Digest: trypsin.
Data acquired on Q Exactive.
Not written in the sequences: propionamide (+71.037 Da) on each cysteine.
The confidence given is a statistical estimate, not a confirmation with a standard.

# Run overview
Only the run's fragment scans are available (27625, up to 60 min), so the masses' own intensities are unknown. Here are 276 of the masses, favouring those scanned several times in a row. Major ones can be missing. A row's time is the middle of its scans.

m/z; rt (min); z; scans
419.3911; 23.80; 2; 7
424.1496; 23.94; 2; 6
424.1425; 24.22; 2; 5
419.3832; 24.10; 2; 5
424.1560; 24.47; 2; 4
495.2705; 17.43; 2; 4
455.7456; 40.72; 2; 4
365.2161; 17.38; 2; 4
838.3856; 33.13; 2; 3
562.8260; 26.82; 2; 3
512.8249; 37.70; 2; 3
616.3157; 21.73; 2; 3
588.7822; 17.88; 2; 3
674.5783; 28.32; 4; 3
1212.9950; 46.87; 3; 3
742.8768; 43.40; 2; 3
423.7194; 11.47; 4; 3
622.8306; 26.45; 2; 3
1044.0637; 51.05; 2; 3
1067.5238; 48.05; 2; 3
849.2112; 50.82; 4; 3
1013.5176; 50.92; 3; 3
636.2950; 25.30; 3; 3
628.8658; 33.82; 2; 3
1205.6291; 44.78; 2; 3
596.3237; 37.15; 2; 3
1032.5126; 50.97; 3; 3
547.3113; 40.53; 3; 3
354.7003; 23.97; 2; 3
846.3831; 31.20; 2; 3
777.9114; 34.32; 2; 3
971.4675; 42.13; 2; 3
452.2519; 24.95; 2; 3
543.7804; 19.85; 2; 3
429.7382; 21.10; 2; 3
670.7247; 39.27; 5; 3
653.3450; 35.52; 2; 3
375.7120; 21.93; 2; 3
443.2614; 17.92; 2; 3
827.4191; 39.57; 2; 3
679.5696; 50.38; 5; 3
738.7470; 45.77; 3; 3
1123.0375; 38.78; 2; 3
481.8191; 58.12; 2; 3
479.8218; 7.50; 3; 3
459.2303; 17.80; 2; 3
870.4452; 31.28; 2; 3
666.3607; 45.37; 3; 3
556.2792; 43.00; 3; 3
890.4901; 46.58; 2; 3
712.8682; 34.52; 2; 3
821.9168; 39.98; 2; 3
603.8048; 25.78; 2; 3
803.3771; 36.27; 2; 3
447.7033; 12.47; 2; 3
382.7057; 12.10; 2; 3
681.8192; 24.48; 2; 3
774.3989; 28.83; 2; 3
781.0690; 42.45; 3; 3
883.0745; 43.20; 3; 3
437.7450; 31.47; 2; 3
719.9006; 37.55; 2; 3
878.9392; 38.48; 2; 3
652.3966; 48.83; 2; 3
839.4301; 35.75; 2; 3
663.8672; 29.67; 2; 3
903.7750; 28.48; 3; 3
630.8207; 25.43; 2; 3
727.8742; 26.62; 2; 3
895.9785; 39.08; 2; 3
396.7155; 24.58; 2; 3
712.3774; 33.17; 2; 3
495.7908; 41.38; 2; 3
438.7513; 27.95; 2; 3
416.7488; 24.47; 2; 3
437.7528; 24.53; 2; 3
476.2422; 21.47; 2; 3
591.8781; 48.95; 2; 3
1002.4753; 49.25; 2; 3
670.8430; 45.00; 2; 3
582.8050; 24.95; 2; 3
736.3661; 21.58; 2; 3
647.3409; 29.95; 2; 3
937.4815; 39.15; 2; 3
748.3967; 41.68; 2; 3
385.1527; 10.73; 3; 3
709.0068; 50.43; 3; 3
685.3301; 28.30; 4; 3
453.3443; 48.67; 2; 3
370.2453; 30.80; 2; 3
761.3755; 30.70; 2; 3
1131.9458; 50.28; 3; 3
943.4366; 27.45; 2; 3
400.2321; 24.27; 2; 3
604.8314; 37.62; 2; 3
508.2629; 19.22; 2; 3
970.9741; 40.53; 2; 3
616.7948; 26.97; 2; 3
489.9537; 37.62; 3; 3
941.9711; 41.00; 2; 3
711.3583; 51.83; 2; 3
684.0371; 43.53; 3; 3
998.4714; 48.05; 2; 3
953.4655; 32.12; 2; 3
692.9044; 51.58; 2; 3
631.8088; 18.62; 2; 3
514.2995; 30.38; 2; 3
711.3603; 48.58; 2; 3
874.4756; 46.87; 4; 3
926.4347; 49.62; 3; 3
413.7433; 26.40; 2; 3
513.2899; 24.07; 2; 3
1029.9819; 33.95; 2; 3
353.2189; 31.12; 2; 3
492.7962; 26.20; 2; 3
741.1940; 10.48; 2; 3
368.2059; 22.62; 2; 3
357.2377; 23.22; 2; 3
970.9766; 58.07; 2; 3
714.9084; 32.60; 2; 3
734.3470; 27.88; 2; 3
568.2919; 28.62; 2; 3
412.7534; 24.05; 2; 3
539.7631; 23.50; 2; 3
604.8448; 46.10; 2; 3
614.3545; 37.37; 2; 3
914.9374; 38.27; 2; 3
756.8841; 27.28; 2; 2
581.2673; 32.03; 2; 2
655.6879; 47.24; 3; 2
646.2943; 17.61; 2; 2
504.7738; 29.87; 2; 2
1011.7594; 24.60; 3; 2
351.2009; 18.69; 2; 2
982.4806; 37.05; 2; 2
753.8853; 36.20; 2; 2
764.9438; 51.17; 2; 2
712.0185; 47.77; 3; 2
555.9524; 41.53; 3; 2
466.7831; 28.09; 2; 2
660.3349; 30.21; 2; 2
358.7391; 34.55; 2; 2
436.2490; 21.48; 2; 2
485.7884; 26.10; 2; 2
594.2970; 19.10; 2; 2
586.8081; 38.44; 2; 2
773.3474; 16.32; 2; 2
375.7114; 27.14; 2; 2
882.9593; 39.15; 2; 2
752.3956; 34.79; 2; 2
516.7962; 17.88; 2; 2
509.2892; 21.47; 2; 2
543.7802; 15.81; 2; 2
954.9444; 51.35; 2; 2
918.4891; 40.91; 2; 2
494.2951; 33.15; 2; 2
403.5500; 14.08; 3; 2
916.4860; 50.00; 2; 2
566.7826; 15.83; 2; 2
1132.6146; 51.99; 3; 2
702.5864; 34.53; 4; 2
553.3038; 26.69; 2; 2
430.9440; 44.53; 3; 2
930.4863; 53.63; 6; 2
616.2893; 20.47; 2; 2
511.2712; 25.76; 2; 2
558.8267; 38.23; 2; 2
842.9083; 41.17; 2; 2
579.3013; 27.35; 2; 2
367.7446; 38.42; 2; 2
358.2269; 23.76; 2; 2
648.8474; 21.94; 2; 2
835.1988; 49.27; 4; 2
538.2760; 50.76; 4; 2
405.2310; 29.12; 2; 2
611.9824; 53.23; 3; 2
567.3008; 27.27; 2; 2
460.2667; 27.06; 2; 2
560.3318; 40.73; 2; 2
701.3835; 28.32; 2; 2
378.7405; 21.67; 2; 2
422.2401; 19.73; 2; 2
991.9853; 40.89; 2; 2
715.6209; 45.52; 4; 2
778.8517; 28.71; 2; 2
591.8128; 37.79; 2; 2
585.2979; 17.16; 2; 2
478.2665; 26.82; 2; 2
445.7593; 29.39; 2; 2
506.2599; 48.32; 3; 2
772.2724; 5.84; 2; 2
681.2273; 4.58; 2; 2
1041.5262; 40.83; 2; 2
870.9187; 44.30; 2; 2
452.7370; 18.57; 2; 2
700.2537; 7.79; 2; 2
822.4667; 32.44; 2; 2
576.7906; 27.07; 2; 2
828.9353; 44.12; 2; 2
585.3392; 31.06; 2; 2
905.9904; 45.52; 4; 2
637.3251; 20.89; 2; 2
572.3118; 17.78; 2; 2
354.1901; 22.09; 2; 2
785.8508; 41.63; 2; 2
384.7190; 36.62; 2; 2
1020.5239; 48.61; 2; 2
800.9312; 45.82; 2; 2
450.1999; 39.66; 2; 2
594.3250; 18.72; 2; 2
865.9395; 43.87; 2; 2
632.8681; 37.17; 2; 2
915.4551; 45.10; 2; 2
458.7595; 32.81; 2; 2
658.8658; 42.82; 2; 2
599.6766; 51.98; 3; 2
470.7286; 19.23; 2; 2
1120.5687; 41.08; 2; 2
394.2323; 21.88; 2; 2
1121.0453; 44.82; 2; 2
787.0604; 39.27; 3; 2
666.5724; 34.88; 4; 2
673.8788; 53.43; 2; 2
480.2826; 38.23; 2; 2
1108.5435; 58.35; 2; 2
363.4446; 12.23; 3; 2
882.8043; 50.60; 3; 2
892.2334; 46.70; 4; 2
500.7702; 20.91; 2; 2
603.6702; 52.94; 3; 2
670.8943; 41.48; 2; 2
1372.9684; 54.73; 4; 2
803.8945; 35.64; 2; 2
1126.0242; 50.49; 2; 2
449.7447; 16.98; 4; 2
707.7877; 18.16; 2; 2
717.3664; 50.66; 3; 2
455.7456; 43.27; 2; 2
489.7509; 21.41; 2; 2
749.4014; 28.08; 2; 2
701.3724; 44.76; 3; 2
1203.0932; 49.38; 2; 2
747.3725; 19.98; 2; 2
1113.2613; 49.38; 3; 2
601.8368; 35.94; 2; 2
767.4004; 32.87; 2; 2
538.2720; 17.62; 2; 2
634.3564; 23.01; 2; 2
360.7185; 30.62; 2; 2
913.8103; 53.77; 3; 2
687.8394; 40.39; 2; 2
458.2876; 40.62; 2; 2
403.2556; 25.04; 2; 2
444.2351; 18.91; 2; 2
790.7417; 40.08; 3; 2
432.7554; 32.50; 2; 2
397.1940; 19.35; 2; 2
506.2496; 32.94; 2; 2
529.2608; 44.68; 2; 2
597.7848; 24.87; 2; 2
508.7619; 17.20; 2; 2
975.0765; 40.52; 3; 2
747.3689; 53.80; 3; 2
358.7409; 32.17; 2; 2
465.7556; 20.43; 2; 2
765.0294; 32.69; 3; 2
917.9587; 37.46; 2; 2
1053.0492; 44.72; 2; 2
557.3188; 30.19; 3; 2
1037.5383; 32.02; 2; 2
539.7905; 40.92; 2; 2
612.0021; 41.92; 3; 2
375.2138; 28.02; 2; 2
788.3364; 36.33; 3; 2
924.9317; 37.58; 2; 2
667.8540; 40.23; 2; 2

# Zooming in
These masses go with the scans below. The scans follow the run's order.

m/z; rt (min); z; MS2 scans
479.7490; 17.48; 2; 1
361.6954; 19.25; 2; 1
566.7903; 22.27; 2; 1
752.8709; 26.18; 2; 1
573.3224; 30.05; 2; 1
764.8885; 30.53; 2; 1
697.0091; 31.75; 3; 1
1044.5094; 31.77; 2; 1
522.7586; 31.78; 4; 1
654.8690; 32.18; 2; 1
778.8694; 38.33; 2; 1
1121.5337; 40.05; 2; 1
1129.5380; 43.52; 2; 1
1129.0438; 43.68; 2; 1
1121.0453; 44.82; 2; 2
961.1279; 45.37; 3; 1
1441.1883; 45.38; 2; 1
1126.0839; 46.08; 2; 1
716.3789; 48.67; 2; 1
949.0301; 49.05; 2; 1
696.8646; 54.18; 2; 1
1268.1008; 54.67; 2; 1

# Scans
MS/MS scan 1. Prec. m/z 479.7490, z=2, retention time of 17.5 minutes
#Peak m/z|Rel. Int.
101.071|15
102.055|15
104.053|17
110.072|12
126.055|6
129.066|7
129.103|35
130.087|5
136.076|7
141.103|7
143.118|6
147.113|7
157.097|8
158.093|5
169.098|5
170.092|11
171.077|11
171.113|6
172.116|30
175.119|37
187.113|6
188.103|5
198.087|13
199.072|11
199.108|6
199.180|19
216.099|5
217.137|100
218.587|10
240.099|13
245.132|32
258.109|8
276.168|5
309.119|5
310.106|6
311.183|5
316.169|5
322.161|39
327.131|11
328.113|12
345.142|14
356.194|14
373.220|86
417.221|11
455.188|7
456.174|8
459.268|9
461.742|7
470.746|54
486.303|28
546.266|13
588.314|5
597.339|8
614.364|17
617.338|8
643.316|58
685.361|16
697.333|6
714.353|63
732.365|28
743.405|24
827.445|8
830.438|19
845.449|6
Suggested sequence: QSEQLPTR
ID confidence: 90%
Fragment ions: 175.12: y1+, 276.17: y2+, 373.22: y3+, 486.30: y4+, 614.36: y5+, 743.41: y6+, 830.44: y7+, 216.10: b2+, 345.14: b3+, 158.09: y1-NH3+, 356.19: y3-NH3+, 597.34: y5-NH3+, 198.09: b2-H2O+, 199.07: b2-NH3+, 327.13: b3-H2O+, 328.11: b3-NH3+, 455.19: b4-H2O+, 456.17: b4-NH3+, 101.07: a1+, 188.10: a2+, 470.75: precursor-H2O++, 102.06: Imm-E
Looks chimeric with: MIAPENQR/2 at m/z 479.74, with 245.13: b2+, 316.17: b3+, 417.22: y3+, 546.27: y4+, 643.32: y5+, 714.35: y6+

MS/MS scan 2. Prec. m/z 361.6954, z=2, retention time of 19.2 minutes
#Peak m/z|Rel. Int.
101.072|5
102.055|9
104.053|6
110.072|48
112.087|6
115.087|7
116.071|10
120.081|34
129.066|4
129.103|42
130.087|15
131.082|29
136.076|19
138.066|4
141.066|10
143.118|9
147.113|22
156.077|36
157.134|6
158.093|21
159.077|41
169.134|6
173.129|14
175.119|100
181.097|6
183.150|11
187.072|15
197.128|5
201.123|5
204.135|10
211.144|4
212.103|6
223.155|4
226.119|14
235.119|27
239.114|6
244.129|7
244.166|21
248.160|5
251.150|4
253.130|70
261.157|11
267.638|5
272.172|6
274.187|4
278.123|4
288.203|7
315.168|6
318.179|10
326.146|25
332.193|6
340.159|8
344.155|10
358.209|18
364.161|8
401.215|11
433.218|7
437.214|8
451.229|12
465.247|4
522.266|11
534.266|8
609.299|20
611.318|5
Suggested sequence: LSGFGGGK
ID confidence: 99%
Fragment ions: 147.11: y1+, 204.14: y2+, 261.16: y3+, 318.18: y4+, 465.25: y5+, 522.27: y6+, 609.30: y7+, 201.12: b2+, 129.10: y1-H2O+, 130.09: y1-NH3+, 244.13: y3-NH3+, 173.13: a2+, 120.08: Imm-F

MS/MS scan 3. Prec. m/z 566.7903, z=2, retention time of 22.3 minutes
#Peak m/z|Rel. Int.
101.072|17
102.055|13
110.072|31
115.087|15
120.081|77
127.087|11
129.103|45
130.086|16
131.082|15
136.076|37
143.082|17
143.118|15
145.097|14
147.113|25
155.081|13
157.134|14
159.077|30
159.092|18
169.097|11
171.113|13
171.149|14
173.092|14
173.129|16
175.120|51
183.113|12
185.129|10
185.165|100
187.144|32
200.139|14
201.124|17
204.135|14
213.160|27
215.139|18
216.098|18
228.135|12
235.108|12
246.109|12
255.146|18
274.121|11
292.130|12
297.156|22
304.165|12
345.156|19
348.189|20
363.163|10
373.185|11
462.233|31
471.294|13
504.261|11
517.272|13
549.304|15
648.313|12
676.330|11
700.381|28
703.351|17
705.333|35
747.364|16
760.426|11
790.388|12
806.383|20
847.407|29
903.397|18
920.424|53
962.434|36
Suggested sequence: LVNTGWNGSGK
ID confidence: 99%
Fragment ions: 147.11: y1+, 204.14: y2+, 348.19: y4+, 462.23: y5+, 648.31: y6+, 705.33: y7+, 806.38: y8+, 920.42: y9+, 213.16: b2+, 129.10: y1-H2O+, 130.09: y1-NH3+, 903.40: y9-NH3+, 185.17: a2+, 345.16: internal TGW, 159.09: Imm-W

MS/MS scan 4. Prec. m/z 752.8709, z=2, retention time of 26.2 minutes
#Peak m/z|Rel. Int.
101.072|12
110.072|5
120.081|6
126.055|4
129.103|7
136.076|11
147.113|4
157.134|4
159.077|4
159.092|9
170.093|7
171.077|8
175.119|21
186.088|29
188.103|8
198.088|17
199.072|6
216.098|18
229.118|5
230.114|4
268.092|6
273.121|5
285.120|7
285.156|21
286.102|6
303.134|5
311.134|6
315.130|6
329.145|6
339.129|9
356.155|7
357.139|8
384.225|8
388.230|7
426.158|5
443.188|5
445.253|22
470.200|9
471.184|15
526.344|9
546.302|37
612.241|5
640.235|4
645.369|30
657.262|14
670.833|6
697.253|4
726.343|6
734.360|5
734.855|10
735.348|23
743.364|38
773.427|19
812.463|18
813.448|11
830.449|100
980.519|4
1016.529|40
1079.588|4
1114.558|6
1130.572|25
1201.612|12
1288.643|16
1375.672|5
Suggested sequence: unknown

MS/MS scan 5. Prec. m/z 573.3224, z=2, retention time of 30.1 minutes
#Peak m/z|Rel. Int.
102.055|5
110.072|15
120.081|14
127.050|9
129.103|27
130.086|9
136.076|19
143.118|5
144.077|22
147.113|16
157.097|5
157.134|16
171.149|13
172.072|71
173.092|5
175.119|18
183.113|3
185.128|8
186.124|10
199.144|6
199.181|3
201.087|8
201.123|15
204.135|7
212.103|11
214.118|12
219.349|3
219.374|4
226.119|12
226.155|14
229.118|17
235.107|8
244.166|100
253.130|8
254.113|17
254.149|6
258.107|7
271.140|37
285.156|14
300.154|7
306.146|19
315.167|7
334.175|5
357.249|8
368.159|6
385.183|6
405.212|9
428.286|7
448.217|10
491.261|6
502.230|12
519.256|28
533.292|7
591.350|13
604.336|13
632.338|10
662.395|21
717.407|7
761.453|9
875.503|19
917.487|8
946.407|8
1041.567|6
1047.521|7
Suggested sequence: NGVNVAYAIPK
ID confidence: 99%
Fragment ions: 147.11: y1+, 244.17: y2+, 357.25: y3+, 428.29: y4+, 591.35: y5+, 761.45: y7+, 875.50: y8+, 172.07: b2+, 271.14: b3+, 385.18: b4+, 129.10: y1-H2O+, 130.09: y1-NH3+, 226.16: y2-H2O+, 253.13: b3-H2O+, 254.11: b3-NH3+, 368.16: b4-NH3+, 144.08: a2+, 157.10: internal GV, 157.13: internal AI-CO, 185.13: internal AI, 186.12: internal VN-CO, 214.12: internal VN, 235.11: internal AY, 285.16: internal NVA, 306.15: internal AYA, 334.18: internal VAY, 405.21: internal VAYA, 448.22: internal NVAY, 136.08: Imm-Y

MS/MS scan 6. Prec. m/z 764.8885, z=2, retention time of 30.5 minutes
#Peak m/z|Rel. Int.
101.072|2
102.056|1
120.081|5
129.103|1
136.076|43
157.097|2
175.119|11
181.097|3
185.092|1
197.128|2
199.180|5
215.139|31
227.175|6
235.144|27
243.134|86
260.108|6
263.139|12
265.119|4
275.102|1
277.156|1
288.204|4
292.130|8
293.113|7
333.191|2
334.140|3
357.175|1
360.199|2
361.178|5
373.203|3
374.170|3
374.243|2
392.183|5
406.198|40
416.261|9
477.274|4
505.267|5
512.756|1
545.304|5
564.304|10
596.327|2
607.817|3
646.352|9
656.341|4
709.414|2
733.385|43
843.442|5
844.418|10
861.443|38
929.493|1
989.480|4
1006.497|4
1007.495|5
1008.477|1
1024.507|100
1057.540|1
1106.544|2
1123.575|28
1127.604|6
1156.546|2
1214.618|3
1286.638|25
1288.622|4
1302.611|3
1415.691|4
Suggested sequence: IEYVYQSTEQLR
ID confidence: 99%
Fragment ions: 175.12: y1+, 288.20: y2+, 416.26: y3+, 545.30: y4+, 646.35: y5+, 733.39: y6+, 861.44: y7+, 1024.51: y8+, 512.76: y8++, 1123.58: y9+, 1286.64: y10+, 1415.69: y11+, 243.13: b2+, 406.20: b3+, 505.27: b4+, 844.42: y7-NH3+, 1006.50: y8-H2O+, 1106.54: y9-NH3+, 215.14: a2+, 477.27: a4+, 235.14: internal YV-CO, 263.14: internal YV, 265.12: internal EY-CO, 275.10: internal EY-H2O, 292.13: internal YQ, 293.11: internal EY, 374.17: internal EYV-H2O, 392.18: internal EYV, 101.07: Imm-Q, 102.06: Imm-E, 136.08: Imm-Y, 1007.50: y8-H2O+ M+1

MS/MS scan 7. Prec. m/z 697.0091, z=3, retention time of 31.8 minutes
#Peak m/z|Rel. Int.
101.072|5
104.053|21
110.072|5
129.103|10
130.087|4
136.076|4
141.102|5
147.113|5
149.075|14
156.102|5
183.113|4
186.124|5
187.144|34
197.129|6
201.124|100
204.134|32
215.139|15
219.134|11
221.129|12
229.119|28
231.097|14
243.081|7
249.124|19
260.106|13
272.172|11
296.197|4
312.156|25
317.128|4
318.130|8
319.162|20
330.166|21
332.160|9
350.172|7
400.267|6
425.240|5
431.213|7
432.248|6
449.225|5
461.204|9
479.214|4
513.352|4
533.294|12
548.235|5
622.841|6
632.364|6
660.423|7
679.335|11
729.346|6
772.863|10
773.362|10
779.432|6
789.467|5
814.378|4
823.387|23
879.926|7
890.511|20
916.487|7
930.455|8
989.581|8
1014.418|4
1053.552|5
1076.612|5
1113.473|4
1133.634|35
Suggested sequence: DITLTSTCEHHFVTIDGK with an M+1 precursor
ID confidence: 99%
Fragment ions: 147.11: y1+, 204.13: y2+, 319.16: y3+, 432.25: y4+, 533.29: y5+, 632.36: y6+, 779.43: y7+, 916.49: y8+, 1053.55: y9+, 729.35: y12++, 772.86: y13++, 823.39: y14++, 879.93: y15++, 930.46: y16++, 229.12: b2+, 330.17: b3+, 129.10: y1-H2O+, 130.09: y1-NH3+, 186.12: y2-H2O+, 814.38: y14-H2O++, 312.16: b3-H2O+, 425.24: b4-H2O+, 201.12: a2+, 187.14: internal IT-CO, 197.13: internal IT-H2O, 215.14: internal IT, 110.07: Imm-H, 773.36: y13++ M+1

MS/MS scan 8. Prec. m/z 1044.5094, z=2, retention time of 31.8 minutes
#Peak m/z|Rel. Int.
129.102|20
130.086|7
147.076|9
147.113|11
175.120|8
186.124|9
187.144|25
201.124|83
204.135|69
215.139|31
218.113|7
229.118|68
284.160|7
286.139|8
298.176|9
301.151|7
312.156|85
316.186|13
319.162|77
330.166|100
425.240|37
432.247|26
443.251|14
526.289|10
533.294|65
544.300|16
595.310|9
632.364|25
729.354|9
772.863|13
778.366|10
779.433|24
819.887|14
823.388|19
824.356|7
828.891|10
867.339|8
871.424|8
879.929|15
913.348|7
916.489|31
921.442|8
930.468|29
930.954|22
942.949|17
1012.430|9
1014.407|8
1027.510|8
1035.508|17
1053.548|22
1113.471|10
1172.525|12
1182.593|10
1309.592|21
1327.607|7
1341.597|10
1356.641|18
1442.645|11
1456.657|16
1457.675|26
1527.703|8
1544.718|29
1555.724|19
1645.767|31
Suggested sequence: DITLTSTCEHHFVTIDGK
ID confidence: 99%
Fragment ions: 147.11: y1+, 204.14: y2+, 319.16: y3+, 432.25: y4+, 533.29: y5+, 632.36: y6+, 779.43: y7+, 916.49: y8+, 1053.55: y9+, 1182.59: y10+, 1356.64: y11+, 1457.68: y12+, 729.35: y12++, 1544.72: y13+, 772.86: y13++, 1645.77: y14+, 823.39: y14++, 879.93: y15++, 229.12: b2+, 330.17: b3+, 443.25: b4+, 544.30: b5+, 1172.53: b10+, 1309.59: b11+, 1456.66: b12+, 1555.72: b13+, 778.37: b13++, 828.89: b14++, 942.95: b16++, 129.10: y1-H2O+, 130.09: y1-NH3+, 186.12: y2-H2O+, 301.15: y3-H2O+, 1527.70: y13-NH3+, 871.42: y15-NH3++, 921.44: y16-H2O++, 312.16: b3-H2O+, 425.24: b4-H2O+, 526.29: b5-H2O+, 819.89: b14-H2O++, 201.12: a2+, 1035.51: precursor-H2O++, 187.14: internal IT-CO, 215.14: internal IT, 286.14: internal IDG, 298.18: internal TLT-H2O, 316.19: internal TLT

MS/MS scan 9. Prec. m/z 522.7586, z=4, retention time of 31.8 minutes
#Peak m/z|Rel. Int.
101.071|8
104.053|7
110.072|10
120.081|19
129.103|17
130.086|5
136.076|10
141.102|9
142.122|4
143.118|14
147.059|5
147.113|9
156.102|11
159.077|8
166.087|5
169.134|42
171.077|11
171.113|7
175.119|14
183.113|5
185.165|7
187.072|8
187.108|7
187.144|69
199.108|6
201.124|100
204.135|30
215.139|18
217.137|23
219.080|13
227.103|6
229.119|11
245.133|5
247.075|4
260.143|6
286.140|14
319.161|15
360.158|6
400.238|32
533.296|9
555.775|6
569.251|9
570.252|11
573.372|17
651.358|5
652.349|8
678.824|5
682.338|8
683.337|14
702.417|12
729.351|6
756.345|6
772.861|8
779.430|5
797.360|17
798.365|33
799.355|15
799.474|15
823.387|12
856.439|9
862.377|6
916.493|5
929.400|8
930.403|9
Same neutral mass as scan 8, at another charge and at about the same time. The peaks in common include scan 8's y2+, y3+, y5+, y7+, y8+, y12++, y13++ and y14++.
Suggested sequence: DITLTSTCEHHFVTIDGK
ID confidence: 99%
Fragment ions: 147.11: y1+, 204.14: y2+, 319.16: y3+, 533.30: y5+, 779.43: y7+, 916.49: y8+, 678.82: y11++, 729.35: y12++, 772.86: y13++, 823.39: y14++, 229.12: b2+, 129.10: y1-H2O+, 130.09: y1-NH3+, 187.11: y2-NH3+, 201.12: a2+, 286.14: internal IDG, 110.07: Imm-H, 120.08: Imm-F

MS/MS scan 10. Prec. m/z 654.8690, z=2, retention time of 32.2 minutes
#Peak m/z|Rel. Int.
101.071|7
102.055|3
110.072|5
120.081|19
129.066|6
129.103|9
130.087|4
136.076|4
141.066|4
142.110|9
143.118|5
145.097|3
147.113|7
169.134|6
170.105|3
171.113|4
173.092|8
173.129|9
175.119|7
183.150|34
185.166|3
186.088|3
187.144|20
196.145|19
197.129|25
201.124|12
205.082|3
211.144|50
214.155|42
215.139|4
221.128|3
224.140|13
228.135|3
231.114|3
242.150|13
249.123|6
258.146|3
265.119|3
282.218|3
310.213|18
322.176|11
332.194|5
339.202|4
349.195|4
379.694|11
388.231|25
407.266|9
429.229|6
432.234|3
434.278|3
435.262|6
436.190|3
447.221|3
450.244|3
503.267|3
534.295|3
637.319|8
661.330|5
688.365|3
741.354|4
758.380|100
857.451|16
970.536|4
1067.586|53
Suggested sequence: QLPIVPGTDGVGR
ID confidence: 99%
Fragment ions: 175.12: y1+, 388.23: y4+, 661.33: y7+, 758.38: y8+, 379.69: y8++, 857.45: y9+, 429.23: y9++, 970.54: y10+, 1067.59: y11+, 534.30: y11++, 242.15: b2+, 339.20: b3+, 741.35: y8-NH3+, 224.14: b2-H2O+, 322.18: b3-NH3+, 434.28: b4-H2O+, 435.26: b4-NH3+, 101.07: a1+, 214.16: a2+, 169.13: internal VP-CO, 183.15: internal LP-CO, 197.13: internal VP, 211.14: internal LP, 310.21: internal PIV, 407.27: internal PIVP

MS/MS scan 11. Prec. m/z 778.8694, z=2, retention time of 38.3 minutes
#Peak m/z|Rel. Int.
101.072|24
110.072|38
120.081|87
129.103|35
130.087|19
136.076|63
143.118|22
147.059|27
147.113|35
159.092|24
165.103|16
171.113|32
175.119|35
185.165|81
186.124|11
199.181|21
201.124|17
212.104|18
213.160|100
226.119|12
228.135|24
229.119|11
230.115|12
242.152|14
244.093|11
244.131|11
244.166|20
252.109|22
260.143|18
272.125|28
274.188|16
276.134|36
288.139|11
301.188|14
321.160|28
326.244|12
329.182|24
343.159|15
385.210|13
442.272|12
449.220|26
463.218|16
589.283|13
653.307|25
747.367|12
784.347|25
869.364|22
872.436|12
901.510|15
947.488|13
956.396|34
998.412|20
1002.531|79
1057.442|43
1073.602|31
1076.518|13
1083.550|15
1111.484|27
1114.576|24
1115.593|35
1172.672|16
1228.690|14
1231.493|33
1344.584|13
Suggested sequence: VLLCTGDMGFGACK
ID confidence: 99%
Fragment ions: 147.11: y1+, 321.16: y2+, 449.22: y4+, 653.31: y6+, 784.35: y7+, 956.40: y9+, 1057.44: y10+, 1231.49: y11+, 1344.58: y12+, 213.16: b2+, 326.24: b3+, 129.10: y1-H2O+, 130.09: y1-NH3+, 185.17: a2+, 276.13: internal FGA, 120.08: Imm-F
Looks chimeric with: DGVLVATTVQEGVIR/2 at m/z 778.95, with 175.12: y1+, 272.13: b3+, 385.21: b4+, 901.51: y8+, 1073.60: y10+, 1172.67: y11+

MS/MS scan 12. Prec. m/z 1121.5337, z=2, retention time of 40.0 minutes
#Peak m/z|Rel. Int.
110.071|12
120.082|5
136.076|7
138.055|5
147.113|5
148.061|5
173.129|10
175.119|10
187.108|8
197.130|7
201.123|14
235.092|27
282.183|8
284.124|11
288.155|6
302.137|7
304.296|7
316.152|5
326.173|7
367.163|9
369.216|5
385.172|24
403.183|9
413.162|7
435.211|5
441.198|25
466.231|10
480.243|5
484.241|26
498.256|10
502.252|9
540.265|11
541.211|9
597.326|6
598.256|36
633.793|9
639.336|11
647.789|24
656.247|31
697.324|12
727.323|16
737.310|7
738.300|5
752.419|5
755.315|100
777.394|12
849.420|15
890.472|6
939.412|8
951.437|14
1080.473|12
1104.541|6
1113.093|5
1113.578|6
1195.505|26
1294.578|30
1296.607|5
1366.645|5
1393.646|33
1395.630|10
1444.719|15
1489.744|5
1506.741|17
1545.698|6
Suggested sequence: SGMHQDVPVEDVVIN[+0.9840]SVTVSE
ID confidence: 95%
Fragment ions: 148.06: y1+, 235.09: y2+, 435.21: y4+, 849.42: y8+, 413.16: b4+, 541.21: b5+, 656.25: b6+, 755.32: b7+, 951.44: b9+, 1080.47: b10+, 1195.51: b11+, 598.26: b11++, 1294.58: b12+, 647.79: b12++, 1393.65: b13+, 697.32: b13++, 1506.74: b14+, 316.15: y3-H2O+, 737.31: b7-H2O+, 727.32: a7+, 173.13: internal VT-CO, 187.11: internal SV, 197.13: internal VP, 201.12: internal VT, 284.12: internal N[+0.9840]SV-H2O, 288.16: internal SVT, 302.14: internal N[+0.9840]SV, 326.17: internal PVE, 403.18: internal N[+0.9840]SVT, 441.20: internal PVED, 540.27: internal PVEDV, 639.34: internal PVEDVV, 110.07: Imm-H

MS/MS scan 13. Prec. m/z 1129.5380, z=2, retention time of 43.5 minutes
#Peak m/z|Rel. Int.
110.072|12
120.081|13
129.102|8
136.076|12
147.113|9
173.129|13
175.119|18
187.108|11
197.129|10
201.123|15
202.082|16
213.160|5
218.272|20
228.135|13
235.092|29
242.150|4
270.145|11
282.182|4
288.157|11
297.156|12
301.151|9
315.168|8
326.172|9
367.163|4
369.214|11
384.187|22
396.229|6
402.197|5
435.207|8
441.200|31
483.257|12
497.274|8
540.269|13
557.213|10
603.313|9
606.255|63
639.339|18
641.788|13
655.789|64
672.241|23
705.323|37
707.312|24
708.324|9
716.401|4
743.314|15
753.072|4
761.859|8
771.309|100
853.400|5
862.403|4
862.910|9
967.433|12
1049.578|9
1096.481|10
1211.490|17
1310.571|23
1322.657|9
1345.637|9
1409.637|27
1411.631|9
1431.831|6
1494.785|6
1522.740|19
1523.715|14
Suggested sequence: SGM[+15.9949]HQDVPVEDVVINSVTVSE with an M+1 precursor
ID confidence: 98%
Fragment ions: 235.09: y2+, 435.21: y4+, 557.21: b5+, 672.24: b6+, 771.31: b7+, 967.43: b9+, 1096.48: b10+, 1211.49: b11+, 606.26: b11++, 1310.57: b12+, 655.79: b12++, 1409.64: b13+, 705.32: b13++, 761.86: b14++, 862.40: b16++, 707.31: b7-CH4SO+, 1345.64: b13-CH4SO+, 853.40: b16-H2O++, 743.31: a7+, 173.13: internal VT-CO, 187.11: internal SV, 197.13: internal VP, 201.12: internal VT, 202.08: internal NS, 213.16: internal VI, 228.14: internal IN, 270.15: internal SVT-H2O, 288.16: internal SVT, 297.16: internal INS-H2O, 301.15: internal NSV, 315.17: internal INS, 326.17: internal PVE, 402.20: internal NSVT, 441.20: internal PVED, 540.27: internal PVEDV, 639.34: internal PVEDVV, 110.07: Imm-H, 862.91: b16++ M+1

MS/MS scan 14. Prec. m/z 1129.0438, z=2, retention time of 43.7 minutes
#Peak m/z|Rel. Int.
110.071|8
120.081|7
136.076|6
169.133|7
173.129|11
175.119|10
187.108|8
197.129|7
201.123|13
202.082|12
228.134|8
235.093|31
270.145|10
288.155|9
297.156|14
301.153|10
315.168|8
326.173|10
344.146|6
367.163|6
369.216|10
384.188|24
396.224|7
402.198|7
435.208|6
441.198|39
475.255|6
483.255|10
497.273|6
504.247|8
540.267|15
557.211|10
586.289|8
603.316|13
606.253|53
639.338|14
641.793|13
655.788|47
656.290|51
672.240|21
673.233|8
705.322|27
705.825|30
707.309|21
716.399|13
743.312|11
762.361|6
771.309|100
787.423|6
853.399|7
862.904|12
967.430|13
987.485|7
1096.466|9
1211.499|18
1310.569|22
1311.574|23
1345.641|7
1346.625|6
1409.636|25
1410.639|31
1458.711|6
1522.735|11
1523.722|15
Suggested sequence: SGM[+15.9949]HQDVPVEDVVINSVTVSE
ID confidence: 99%
Fragment ions: 235.09: y2+, 435.21: y4+, 557.21: b5+, 672.24: b6+, 771.31: b7+, 967.43: b9+, 1096.47: b10+, 1211.50: b11+, 606.25: b11++, 1310.57: b12+, 655.79: b12++, 1409.64: b13+, 705.32: b13++, 707.31: b7-CH4SO+, 1345.64: b13-CH4SO+, 853.40: b16-H2O++, 743.31: a7+, 169.13: internal VP-CO, 173.13: internal VT-CO, 187.11: internal SV, 197.13: internal VP, 201.12: internal VT, 202.08: internal NS, 228.13: internal IN, 270.15: internal SVT-H2O, 288.16: internal SVT, 297.16: internal INS-H2O, 301.15: internal NSV, 315.17: internal INS, 326.17: internal PVE, 344.15: internal VED, 402.20: internal NSVT, 441.20: internal PVED, 540.27: internal PVEDV, 639.34: internal PVEDVV, 110.07: Imm-H, 656.29: b12++ M+1, 705.83: b13++ M+1, 1311.57: b12+ M+1, 1410.64: b13+ M+1

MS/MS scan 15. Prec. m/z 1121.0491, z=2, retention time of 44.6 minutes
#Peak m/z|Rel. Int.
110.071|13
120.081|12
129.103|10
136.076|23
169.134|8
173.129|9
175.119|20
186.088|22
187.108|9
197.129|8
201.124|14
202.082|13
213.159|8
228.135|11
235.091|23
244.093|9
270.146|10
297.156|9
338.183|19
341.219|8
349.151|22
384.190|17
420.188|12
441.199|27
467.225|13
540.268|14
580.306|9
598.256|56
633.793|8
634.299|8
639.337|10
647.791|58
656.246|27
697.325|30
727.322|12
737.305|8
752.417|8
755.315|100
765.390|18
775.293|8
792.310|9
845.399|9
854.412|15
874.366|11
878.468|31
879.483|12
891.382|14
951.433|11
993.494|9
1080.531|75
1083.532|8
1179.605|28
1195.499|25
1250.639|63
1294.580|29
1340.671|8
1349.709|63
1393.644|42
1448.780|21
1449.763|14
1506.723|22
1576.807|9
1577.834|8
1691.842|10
Relative to scan 12, this peptide measures about 0.97 Da lighter. Recurring here: that scan's b11+, b11++, b12+, b12++, b13+, b13++, b14+ and y2+.
Suggested sequence: SGMHQDVPVEDVVINSVTVSE
ID confidence: 90%
Fragment ions: 235.09: y2+, 656.25: b6+, 755.32: b7+, 951.43: b9+, 1195.50: b11+, 598.26: b11++, 1294.58: b12+, 647.79: b12++, 1393.64: b13+, 697.33: b13++, 1506.72: b14+, 854.41: b16++, 737.31: b7-H2O+, 845.40: b16-H2O++, 727.32: a7+, 441.20: internal PVED, 540.27: internal PVEDV, 639.34: internal PVEDVV, 110.07: Imm-H
Looks chimeric with: ANYAEDQVVAVSDLGQIEYR/2 at m/z 1120.55, with 175.12: y1+, 186.09: b2+, 338.18: y2+, 349.15: b3+, 420.19: b4+, 467.23: y3+, 580.31: y4+, 765.39: y6+, 878.47: y7+, 891.38: b8+, 993.49: y8+, 1080.53: y9+, 1179.61: y10+, 1250.64: y11+, 1349.71: y12+, 1448.78: y13+

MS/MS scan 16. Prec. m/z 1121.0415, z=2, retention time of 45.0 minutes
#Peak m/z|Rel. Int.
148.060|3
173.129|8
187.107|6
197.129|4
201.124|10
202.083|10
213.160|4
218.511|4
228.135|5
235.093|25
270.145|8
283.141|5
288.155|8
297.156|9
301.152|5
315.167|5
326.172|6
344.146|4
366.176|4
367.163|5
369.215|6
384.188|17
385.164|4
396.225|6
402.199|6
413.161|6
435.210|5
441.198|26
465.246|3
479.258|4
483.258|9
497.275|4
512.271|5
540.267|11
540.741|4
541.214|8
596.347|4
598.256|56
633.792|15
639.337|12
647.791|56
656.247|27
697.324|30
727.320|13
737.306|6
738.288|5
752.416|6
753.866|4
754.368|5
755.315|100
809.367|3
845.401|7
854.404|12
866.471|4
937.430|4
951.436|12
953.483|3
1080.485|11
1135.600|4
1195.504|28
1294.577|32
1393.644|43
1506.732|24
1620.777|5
Same precursor as scan 15 and at about the same time. Recurring here: scan 15's b11++, b12+, b12++, b13+, b13++, b14+, b16++ and y2+.
Suggested sequence: SGMHQDVPVEDVVINSVTVSE
ID confidence: 99%
Fragment ions: 148.06: y1+, 235.09: y2+, 435.21: y4+, 413.16: b4+, 541.21: b5+, 656.25: b6+, 755.32: b7+, 951.44: b9+, 1080.49: b10+, 540.74: b10++, 1195.50: b11+, 598.26: b11++, 1294.58: b12+, 647.79: b12++, 1393.64: b13+, 697.32: b13++, 1506.73: b14+, 753.87: b14++, 1620.78: b15+, 854.40: b16++, 737.31: b7-H2O+, 738.29: b7-NH3+, 845.40: b16-H2O++, 385.16: a4+, 727.32: a7+, 173.13: internal VT-CO, 187.11: internal SV, 197.13: internal VP, 201.12: internal VT, 202.08: internal NS, 213.16: internal VI, 228.14: internal IN, 270.15: internal SVT-H2O, 283.14: internal NSV-H2O, 288.16: internal SVT, 297.16: internal INS-H2O, 301.15: internal NSV, 315.17: internal INS, 326.17: internal PVE, 344.15: internal VED, 402.20: internal NSVT, 441.20: internal PVED, 540.27: internal PVEDV, 639.34: internal PVEDVV, 754.37: b14++ M+1

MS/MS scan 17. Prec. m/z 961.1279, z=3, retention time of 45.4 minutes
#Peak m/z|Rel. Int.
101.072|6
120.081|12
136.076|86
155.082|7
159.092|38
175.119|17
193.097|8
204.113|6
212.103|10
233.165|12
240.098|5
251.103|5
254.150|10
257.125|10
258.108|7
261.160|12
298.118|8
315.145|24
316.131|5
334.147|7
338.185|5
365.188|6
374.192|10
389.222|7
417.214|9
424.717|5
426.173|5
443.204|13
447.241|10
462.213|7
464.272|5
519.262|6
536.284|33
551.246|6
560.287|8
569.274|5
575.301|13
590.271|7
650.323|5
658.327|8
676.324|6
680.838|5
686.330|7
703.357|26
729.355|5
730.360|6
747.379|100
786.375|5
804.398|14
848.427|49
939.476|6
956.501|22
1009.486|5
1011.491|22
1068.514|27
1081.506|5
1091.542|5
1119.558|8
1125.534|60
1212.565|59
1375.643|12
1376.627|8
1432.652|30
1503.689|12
Suggested sequence: LFWQQPGVYSTAAGYSGGYTPNPTYR
ID confidence: 99%
Fragment ions: 175.12: y1+, 338.19: y2+, 536.28: y4+, 650.32: y5+, 747.38: y6+, 374.19: y6++, 848.43: y7+, 424.72: y7++, 1011.49: y8+, 1068.51: y9+, 1125.53: y10+, 1212.57: y11+, 1432.65: y13+, 1503.69: y14+, 261.16: b2+, 447.24: b3+, 575.30: b4+, 703.36: b5+, 956.50: b8+, 1119.56: b9+, 519.26: y4-NH3+, 730.36: y6-NH3+, 365.19: y6-H2O++, 1081.51: y21-NH3++, 686.33: b5-NH3+, 939.48: b8-NH3+, 233.17: a2+, 155.08: internal PG, 212.10: internal PN, 251.10: internal YS, 254.15: internal PGV, 257.13: internal QQ, 315.15: internal WQ, 417.21: internal PGVY, 443.20: internal WQQ, 462.21: internal FWQ, 590.27: internal FWQQ, 101.07: Imm-Q, 120.08: Imm-F, 136.08: Imm-Y, 159.09: Imm-W

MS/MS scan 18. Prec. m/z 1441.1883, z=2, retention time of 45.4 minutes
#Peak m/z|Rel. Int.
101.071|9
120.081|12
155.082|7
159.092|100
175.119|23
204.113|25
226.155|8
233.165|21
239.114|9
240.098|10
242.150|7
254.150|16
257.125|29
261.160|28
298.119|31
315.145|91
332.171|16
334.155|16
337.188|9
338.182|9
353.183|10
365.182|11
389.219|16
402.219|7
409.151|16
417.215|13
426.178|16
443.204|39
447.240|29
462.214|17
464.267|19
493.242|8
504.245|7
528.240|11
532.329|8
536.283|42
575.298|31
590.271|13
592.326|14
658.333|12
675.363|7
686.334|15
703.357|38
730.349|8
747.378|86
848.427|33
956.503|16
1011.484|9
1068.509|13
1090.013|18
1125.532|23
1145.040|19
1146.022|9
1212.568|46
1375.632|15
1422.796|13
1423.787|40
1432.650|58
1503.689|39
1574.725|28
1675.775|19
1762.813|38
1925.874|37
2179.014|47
Same neutral mass as scan 17, in a different charge state and at about the same time. Shared peaks include scan 17's y6+, y7+, y8+, y9+, y10+, y11+, y13+ and y14+.
Suggested sequence: LFWQQPGVYSTAAGYSGGYTPNPTYR
ID confidence: 99%
Fragment ions: 175.12: y1+, 338.18: y2+, 536.28: y4+, 747.38: y6+, 848.43: y7+, 1011.48: y8+, 1068.51: y9+, 1125.53: y10+, 1212.57: y11+, 1375.63: y12+, 1432.65: y13+, 1503.69: y14+, 1574.73: y15+, 1675.78: y16+, 1762.81: y17+, 1925.87: y18+, 2179.01: y21+, 1090.01: y21++, 261.16: b2+, 447.24: b3+, 575.30: b4+, 703.36: b5+, 956.50: b8+, 730.35: y6-NH3+, 1145.04: y22-H2O++, 686.33: b5-NH3+, 233.17: a2+, 675.36: a5+, 155.08: internal PG, 254.15: internal PGV, 257.13: internal QQ, 315.15: internal WQ, 334.16: internal FW, 417.22: internal PGVY, 443.20: internal WQQ, 462.21: internal FWQ, 504.25: internal PGVYS, 590.27: internal FWQQ, 101.07: Imm-Q, 120.08: Imm-F, 159.09: Imm-W

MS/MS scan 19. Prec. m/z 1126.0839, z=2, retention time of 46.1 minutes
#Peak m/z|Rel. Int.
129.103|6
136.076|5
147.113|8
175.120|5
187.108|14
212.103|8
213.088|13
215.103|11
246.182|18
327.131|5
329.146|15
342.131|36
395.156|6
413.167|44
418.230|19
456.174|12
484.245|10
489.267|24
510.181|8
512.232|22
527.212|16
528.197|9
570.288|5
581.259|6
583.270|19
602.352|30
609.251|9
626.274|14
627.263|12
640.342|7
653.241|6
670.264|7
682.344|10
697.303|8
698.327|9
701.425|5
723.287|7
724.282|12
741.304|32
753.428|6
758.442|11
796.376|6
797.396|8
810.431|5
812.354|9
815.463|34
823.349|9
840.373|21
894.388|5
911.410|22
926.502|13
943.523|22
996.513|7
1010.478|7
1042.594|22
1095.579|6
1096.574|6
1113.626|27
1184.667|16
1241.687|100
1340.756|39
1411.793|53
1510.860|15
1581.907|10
Suggested sequence: DVNPDEAVAVGAAVQGGVLAGDVK
ID confidence: 99%
Fragment ions: 147.11: y1+, 246.18: y2+, 418.23: y4+, 489.27: y5+, 602.35: y6+, 701.43: y7+, 758.44: y8+, 815.46: y9+, 943.52: y10+, 1042.59: y11+, 1113.63: y12+, 1184.67: y13+, 1241.69: y14+, 1340.76: y15+, 1411.79: y16+, 1510.86: y17+, 1581.91: y18+, 215.10: b2+, 329.15: b3+, 670.26: b6+, 741.30: b7+, 840.37: b8+, 911.41: b9+, 1010.48: b10+, 129.10: y1-H2O+, 926.50: y10-NH3+, 653.24: b6-NH3+, 724.28: b7-NH3+, 823.35: b8-NH3+, 894.39: b9-NH3+, 187.11: a2+, 212.10: internal NP, 213.09: internal PD, 327.13: internal NPD, 342.13: internal PDE, 413.17: internal PDEA, 456.17: internal NPDE, 512.23: internal PDEAV, 583.27: internal PDEAVA

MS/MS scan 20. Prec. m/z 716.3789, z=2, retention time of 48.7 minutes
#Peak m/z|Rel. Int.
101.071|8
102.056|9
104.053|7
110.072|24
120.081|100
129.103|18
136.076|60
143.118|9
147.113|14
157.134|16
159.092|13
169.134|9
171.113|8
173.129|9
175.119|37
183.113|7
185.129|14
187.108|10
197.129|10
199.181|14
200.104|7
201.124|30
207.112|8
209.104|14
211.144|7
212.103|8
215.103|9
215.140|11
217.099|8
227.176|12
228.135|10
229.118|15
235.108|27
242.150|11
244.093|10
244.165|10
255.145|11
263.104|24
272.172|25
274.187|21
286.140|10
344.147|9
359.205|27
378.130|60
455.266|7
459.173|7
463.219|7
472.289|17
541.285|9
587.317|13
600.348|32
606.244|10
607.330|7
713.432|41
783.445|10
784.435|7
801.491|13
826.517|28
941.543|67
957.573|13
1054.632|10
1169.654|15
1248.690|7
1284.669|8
Suggested sequence: FDDIDLLQLSPR
ID confidence: 99%
Fragment ions: 175.12: y1+, 272.17: y2+, 359.21: y3+, 472.29: y4+, 600.35: y5+, 713.43: y6+, 826.52: y7+, 941.54: y8+, 1054.63: y9+, 1169.65: y10+, 263.10: b2+, 378.13: b3+, 606.24: b5+, 255.15: y2-NH3+, 455.27: y4-NH3+, 235.11: a2+, 173.13: internal LS-CO, 183.11: internal LS-H2O, 199.18: internal LL-CO, 201.12: internal LS, 227.18: internal LL, 229.12: internal DI, 242.15: internal LQ, 344.15: internal DDI, 459.17: internal DDID, 101.07: Imm-Q, 120.08: Imm-F

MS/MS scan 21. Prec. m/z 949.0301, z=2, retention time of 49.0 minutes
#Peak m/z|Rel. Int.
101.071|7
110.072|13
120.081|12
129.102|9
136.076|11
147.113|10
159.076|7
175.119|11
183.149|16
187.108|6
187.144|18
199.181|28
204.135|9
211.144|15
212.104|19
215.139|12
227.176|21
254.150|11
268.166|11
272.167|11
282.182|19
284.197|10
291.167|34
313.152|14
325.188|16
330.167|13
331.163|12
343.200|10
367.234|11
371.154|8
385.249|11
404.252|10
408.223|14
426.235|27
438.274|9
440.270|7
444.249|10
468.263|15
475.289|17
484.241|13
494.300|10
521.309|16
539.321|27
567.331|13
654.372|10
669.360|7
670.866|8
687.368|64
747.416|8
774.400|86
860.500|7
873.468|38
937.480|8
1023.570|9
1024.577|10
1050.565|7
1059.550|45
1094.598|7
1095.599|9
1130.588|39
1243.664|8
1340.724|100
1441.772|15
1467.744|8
Suggested sequence: LLGTATPIAWVSPDAISGK
ID confidence: 99%
Fragment ions: 147.11: y1+, 204.14: y2+, 291.17: y3+, 404.25: y4+, 475.29: y5+, 687.37: y7+, 774.40: y8+, 873.47: y9+, 1059.55: y10+, 1130.59: y11+, 1243.66: y12+, 1340.72: y13+, 670.87: y13++, 1441.77: y14+, 227.18: b2+, 284.20: b3+, 385.25: b4+, 1024.58: b10+, 129.10: y1-H2O+, 187.11: y2-NH3+, 669.36: y7-H2O+, 367.23: b4-H2O+, 438.27: b5-H2O+, 539.32: b6-H2O+, 199.18: a2+, 159.08: internal GT, 183.15: internal PI-CO, 211.14: internal PI, 282.18: internal PIA, 331.16: internal GTAT, 343.20: internal LGTA, 468.26: internal PIAW, 484.24: internal PDAIS, 567.33: internal PIAWV

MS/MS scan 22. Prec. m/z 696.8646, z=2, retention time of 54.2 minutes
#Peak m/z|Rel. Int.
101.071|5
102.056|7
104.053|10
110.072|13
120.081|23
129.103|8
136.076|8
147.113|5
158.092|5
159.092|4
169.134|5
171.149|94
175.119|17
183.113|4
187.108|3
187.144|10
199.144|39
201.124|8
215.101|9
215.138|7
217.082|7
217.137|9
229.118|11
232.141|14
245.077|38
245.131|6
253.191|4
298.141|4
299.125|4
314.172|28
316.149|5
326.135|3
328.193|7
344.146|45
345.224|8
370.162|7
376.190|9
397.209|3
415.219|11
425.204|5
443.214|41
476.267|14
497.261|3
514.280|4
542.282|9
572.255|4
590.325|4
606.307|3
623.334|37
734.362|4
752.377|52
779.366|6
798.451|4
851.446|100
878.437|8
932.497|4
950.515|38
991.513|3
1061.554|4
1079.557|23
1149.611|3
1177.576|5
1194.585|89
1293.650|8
Suggested sequence: VVDEVVEFMLGR
ID confidence: 99%
Fragment ions: 175.12: y1+, 232.14: y2+, 345.22: y3+, 476.27: y4+, 623.33: y5+, 752.38: y6+, 851.45: y7+, 950.52: y8+, 1079.56: y9+, 1194.59: y10+, 1293.65: y11+, 199.14: b2+, 314.17: b3+, 443.21: b4+, 542.28: b5+, 158.09: y1-NH3+, 606.31: y5-NH3+, 734.36: y6-H2O+, 932.50: y8-H2O+, 1061.55: y9-H2O+, 425.20: b4-H2O+, 171.15: a2+, 415.22: a4+, 187.11: internal VD-CO, 201.12: internal EV-CO, 215.10: internal VD, 217.08: internal DE-CO, 217.14: internal ML-CO, 229.12: internal EV, 245.08: internal DE, 245.13: internal ML, 326.14: internal VDE-H2O, 344.15: internal VDE, 376.19: internal VEF, 102.06: Imm-E, 104.05: Imm-M, 120.08: Imm-F

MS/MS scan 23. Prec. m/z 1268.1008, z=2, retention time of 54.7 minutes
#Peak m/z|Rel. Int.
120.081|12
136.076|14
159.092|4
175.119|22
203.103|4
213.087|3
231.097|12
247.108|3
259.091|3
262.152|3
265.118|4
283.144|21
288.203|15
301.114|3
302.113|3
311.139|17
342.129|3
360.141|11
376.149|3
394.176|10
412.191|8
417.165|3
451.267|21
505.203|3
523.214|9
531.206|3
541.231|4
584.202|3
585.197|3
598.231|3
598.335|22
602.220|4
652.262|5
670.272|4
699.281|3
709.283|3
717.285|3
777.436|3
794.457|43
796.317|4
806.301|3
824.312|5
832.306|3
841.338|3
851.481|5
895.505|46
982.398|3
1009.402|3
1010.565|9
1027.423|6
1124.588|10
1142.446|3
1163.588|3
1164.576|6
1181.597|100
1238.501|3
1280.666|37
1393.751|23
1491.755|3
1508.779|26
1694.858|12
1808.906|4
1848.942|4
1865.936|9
Suggested sequence: FYTEEGNWDLVGNDTPVFYLR
ID confidence: 99%
Fragment ions: 175.12: y1+, 288.20: y2+, 451.27: y3+, 598.34: y4+, 794.46: y6+, 895.51: y7+, 1181.60: y10+, 1280.67: y11+, 1393.75: y12+, 1508.78: y13+, 1694.86: y14+, 1808.91: y15+, 1865.94: y16+, 311.14: b2+, 412.19: b3+, 541.23: b4+, 670.27: b5+, 841.34: b7+, 1027.42: b8+, 1142.45: b9+, 777.44: y6-NH3+, 1163.59: y10-H2O+, 1164.58: y10-NH3+, 1491.76: y13-NH3+, 394.18: b3-H2O+, 652.26: b5-H2O+, 709.28: b6-H2O+, 824.31: b7-NH3+, 1009.40: b8-H2O+, 1238.50: b10-NH3+, 283.14: a2+, 203.10: internal TE-CO, 213.09: internal TE-H2O, 231.10: internal TE, 247.11: internal YT-H2O, 259.09: internal EE, 265.12: internal YT, 301.11: internal EGN, 302.11: internal WD, 342.13: internal TEE-H2O, 360.14: internal TEE, 417.17: internal TEEG, 120.08: Imm-F, 136.08: Imm-Y, 159.09: Imm-W

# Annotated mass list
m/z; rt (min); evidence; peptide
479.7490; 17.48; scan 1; QSEQLPTR
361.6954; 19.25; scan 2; LSGFGGGK
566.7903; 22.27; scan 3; LVNTGWNGSGK
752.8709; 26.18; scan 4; unknown
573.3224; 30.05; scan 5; NGVNVAYAIPK
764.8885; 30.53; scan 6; IEYVYQSTEQLR
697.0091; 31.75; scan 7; DITLTSTCEHHFVTIDGK with an M+1 precursor
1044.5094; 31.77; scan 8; DITLTSTCEHHFVTIDGK
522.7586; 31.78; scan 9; DITLTSTCEHHFVTIDGK
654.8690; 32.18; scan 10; QLPIVPGTDGVGR
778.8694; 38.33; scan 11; VLLCTGDMGFGACK
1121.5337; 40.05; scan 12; SGMHQDVPVEDVVIN[+0.9840]SVTVSE
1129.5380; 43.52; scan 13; SGM[+15.9949]HQDVPVEDVVINSVTVSE with an M+1 precursor
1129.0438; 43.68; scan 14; SGM[+15.9949]HQDVPVEDVVINSVTVSE
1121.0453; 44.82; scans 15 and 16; SGMHQDVPVEDVVINSVTVSE
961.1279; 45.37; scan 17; LFWQQPGVYSTAAGYSGGYTPNPTYR
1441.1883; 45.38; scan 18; LFWQQPGVYSTAAGYSGGYTPNPTYR
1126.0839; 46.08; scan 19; DVNPDEAVAVGAAVQGGVLAGDVK
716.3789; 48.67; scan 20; FDDIDLLQLSPR
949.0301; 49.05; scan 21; LLGTATPIAWVSPDAISGK
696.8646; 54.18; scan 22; VVDEVVEFMLGR
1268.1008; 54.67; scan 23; FYTEEGNWDLVGNDTPVFYLR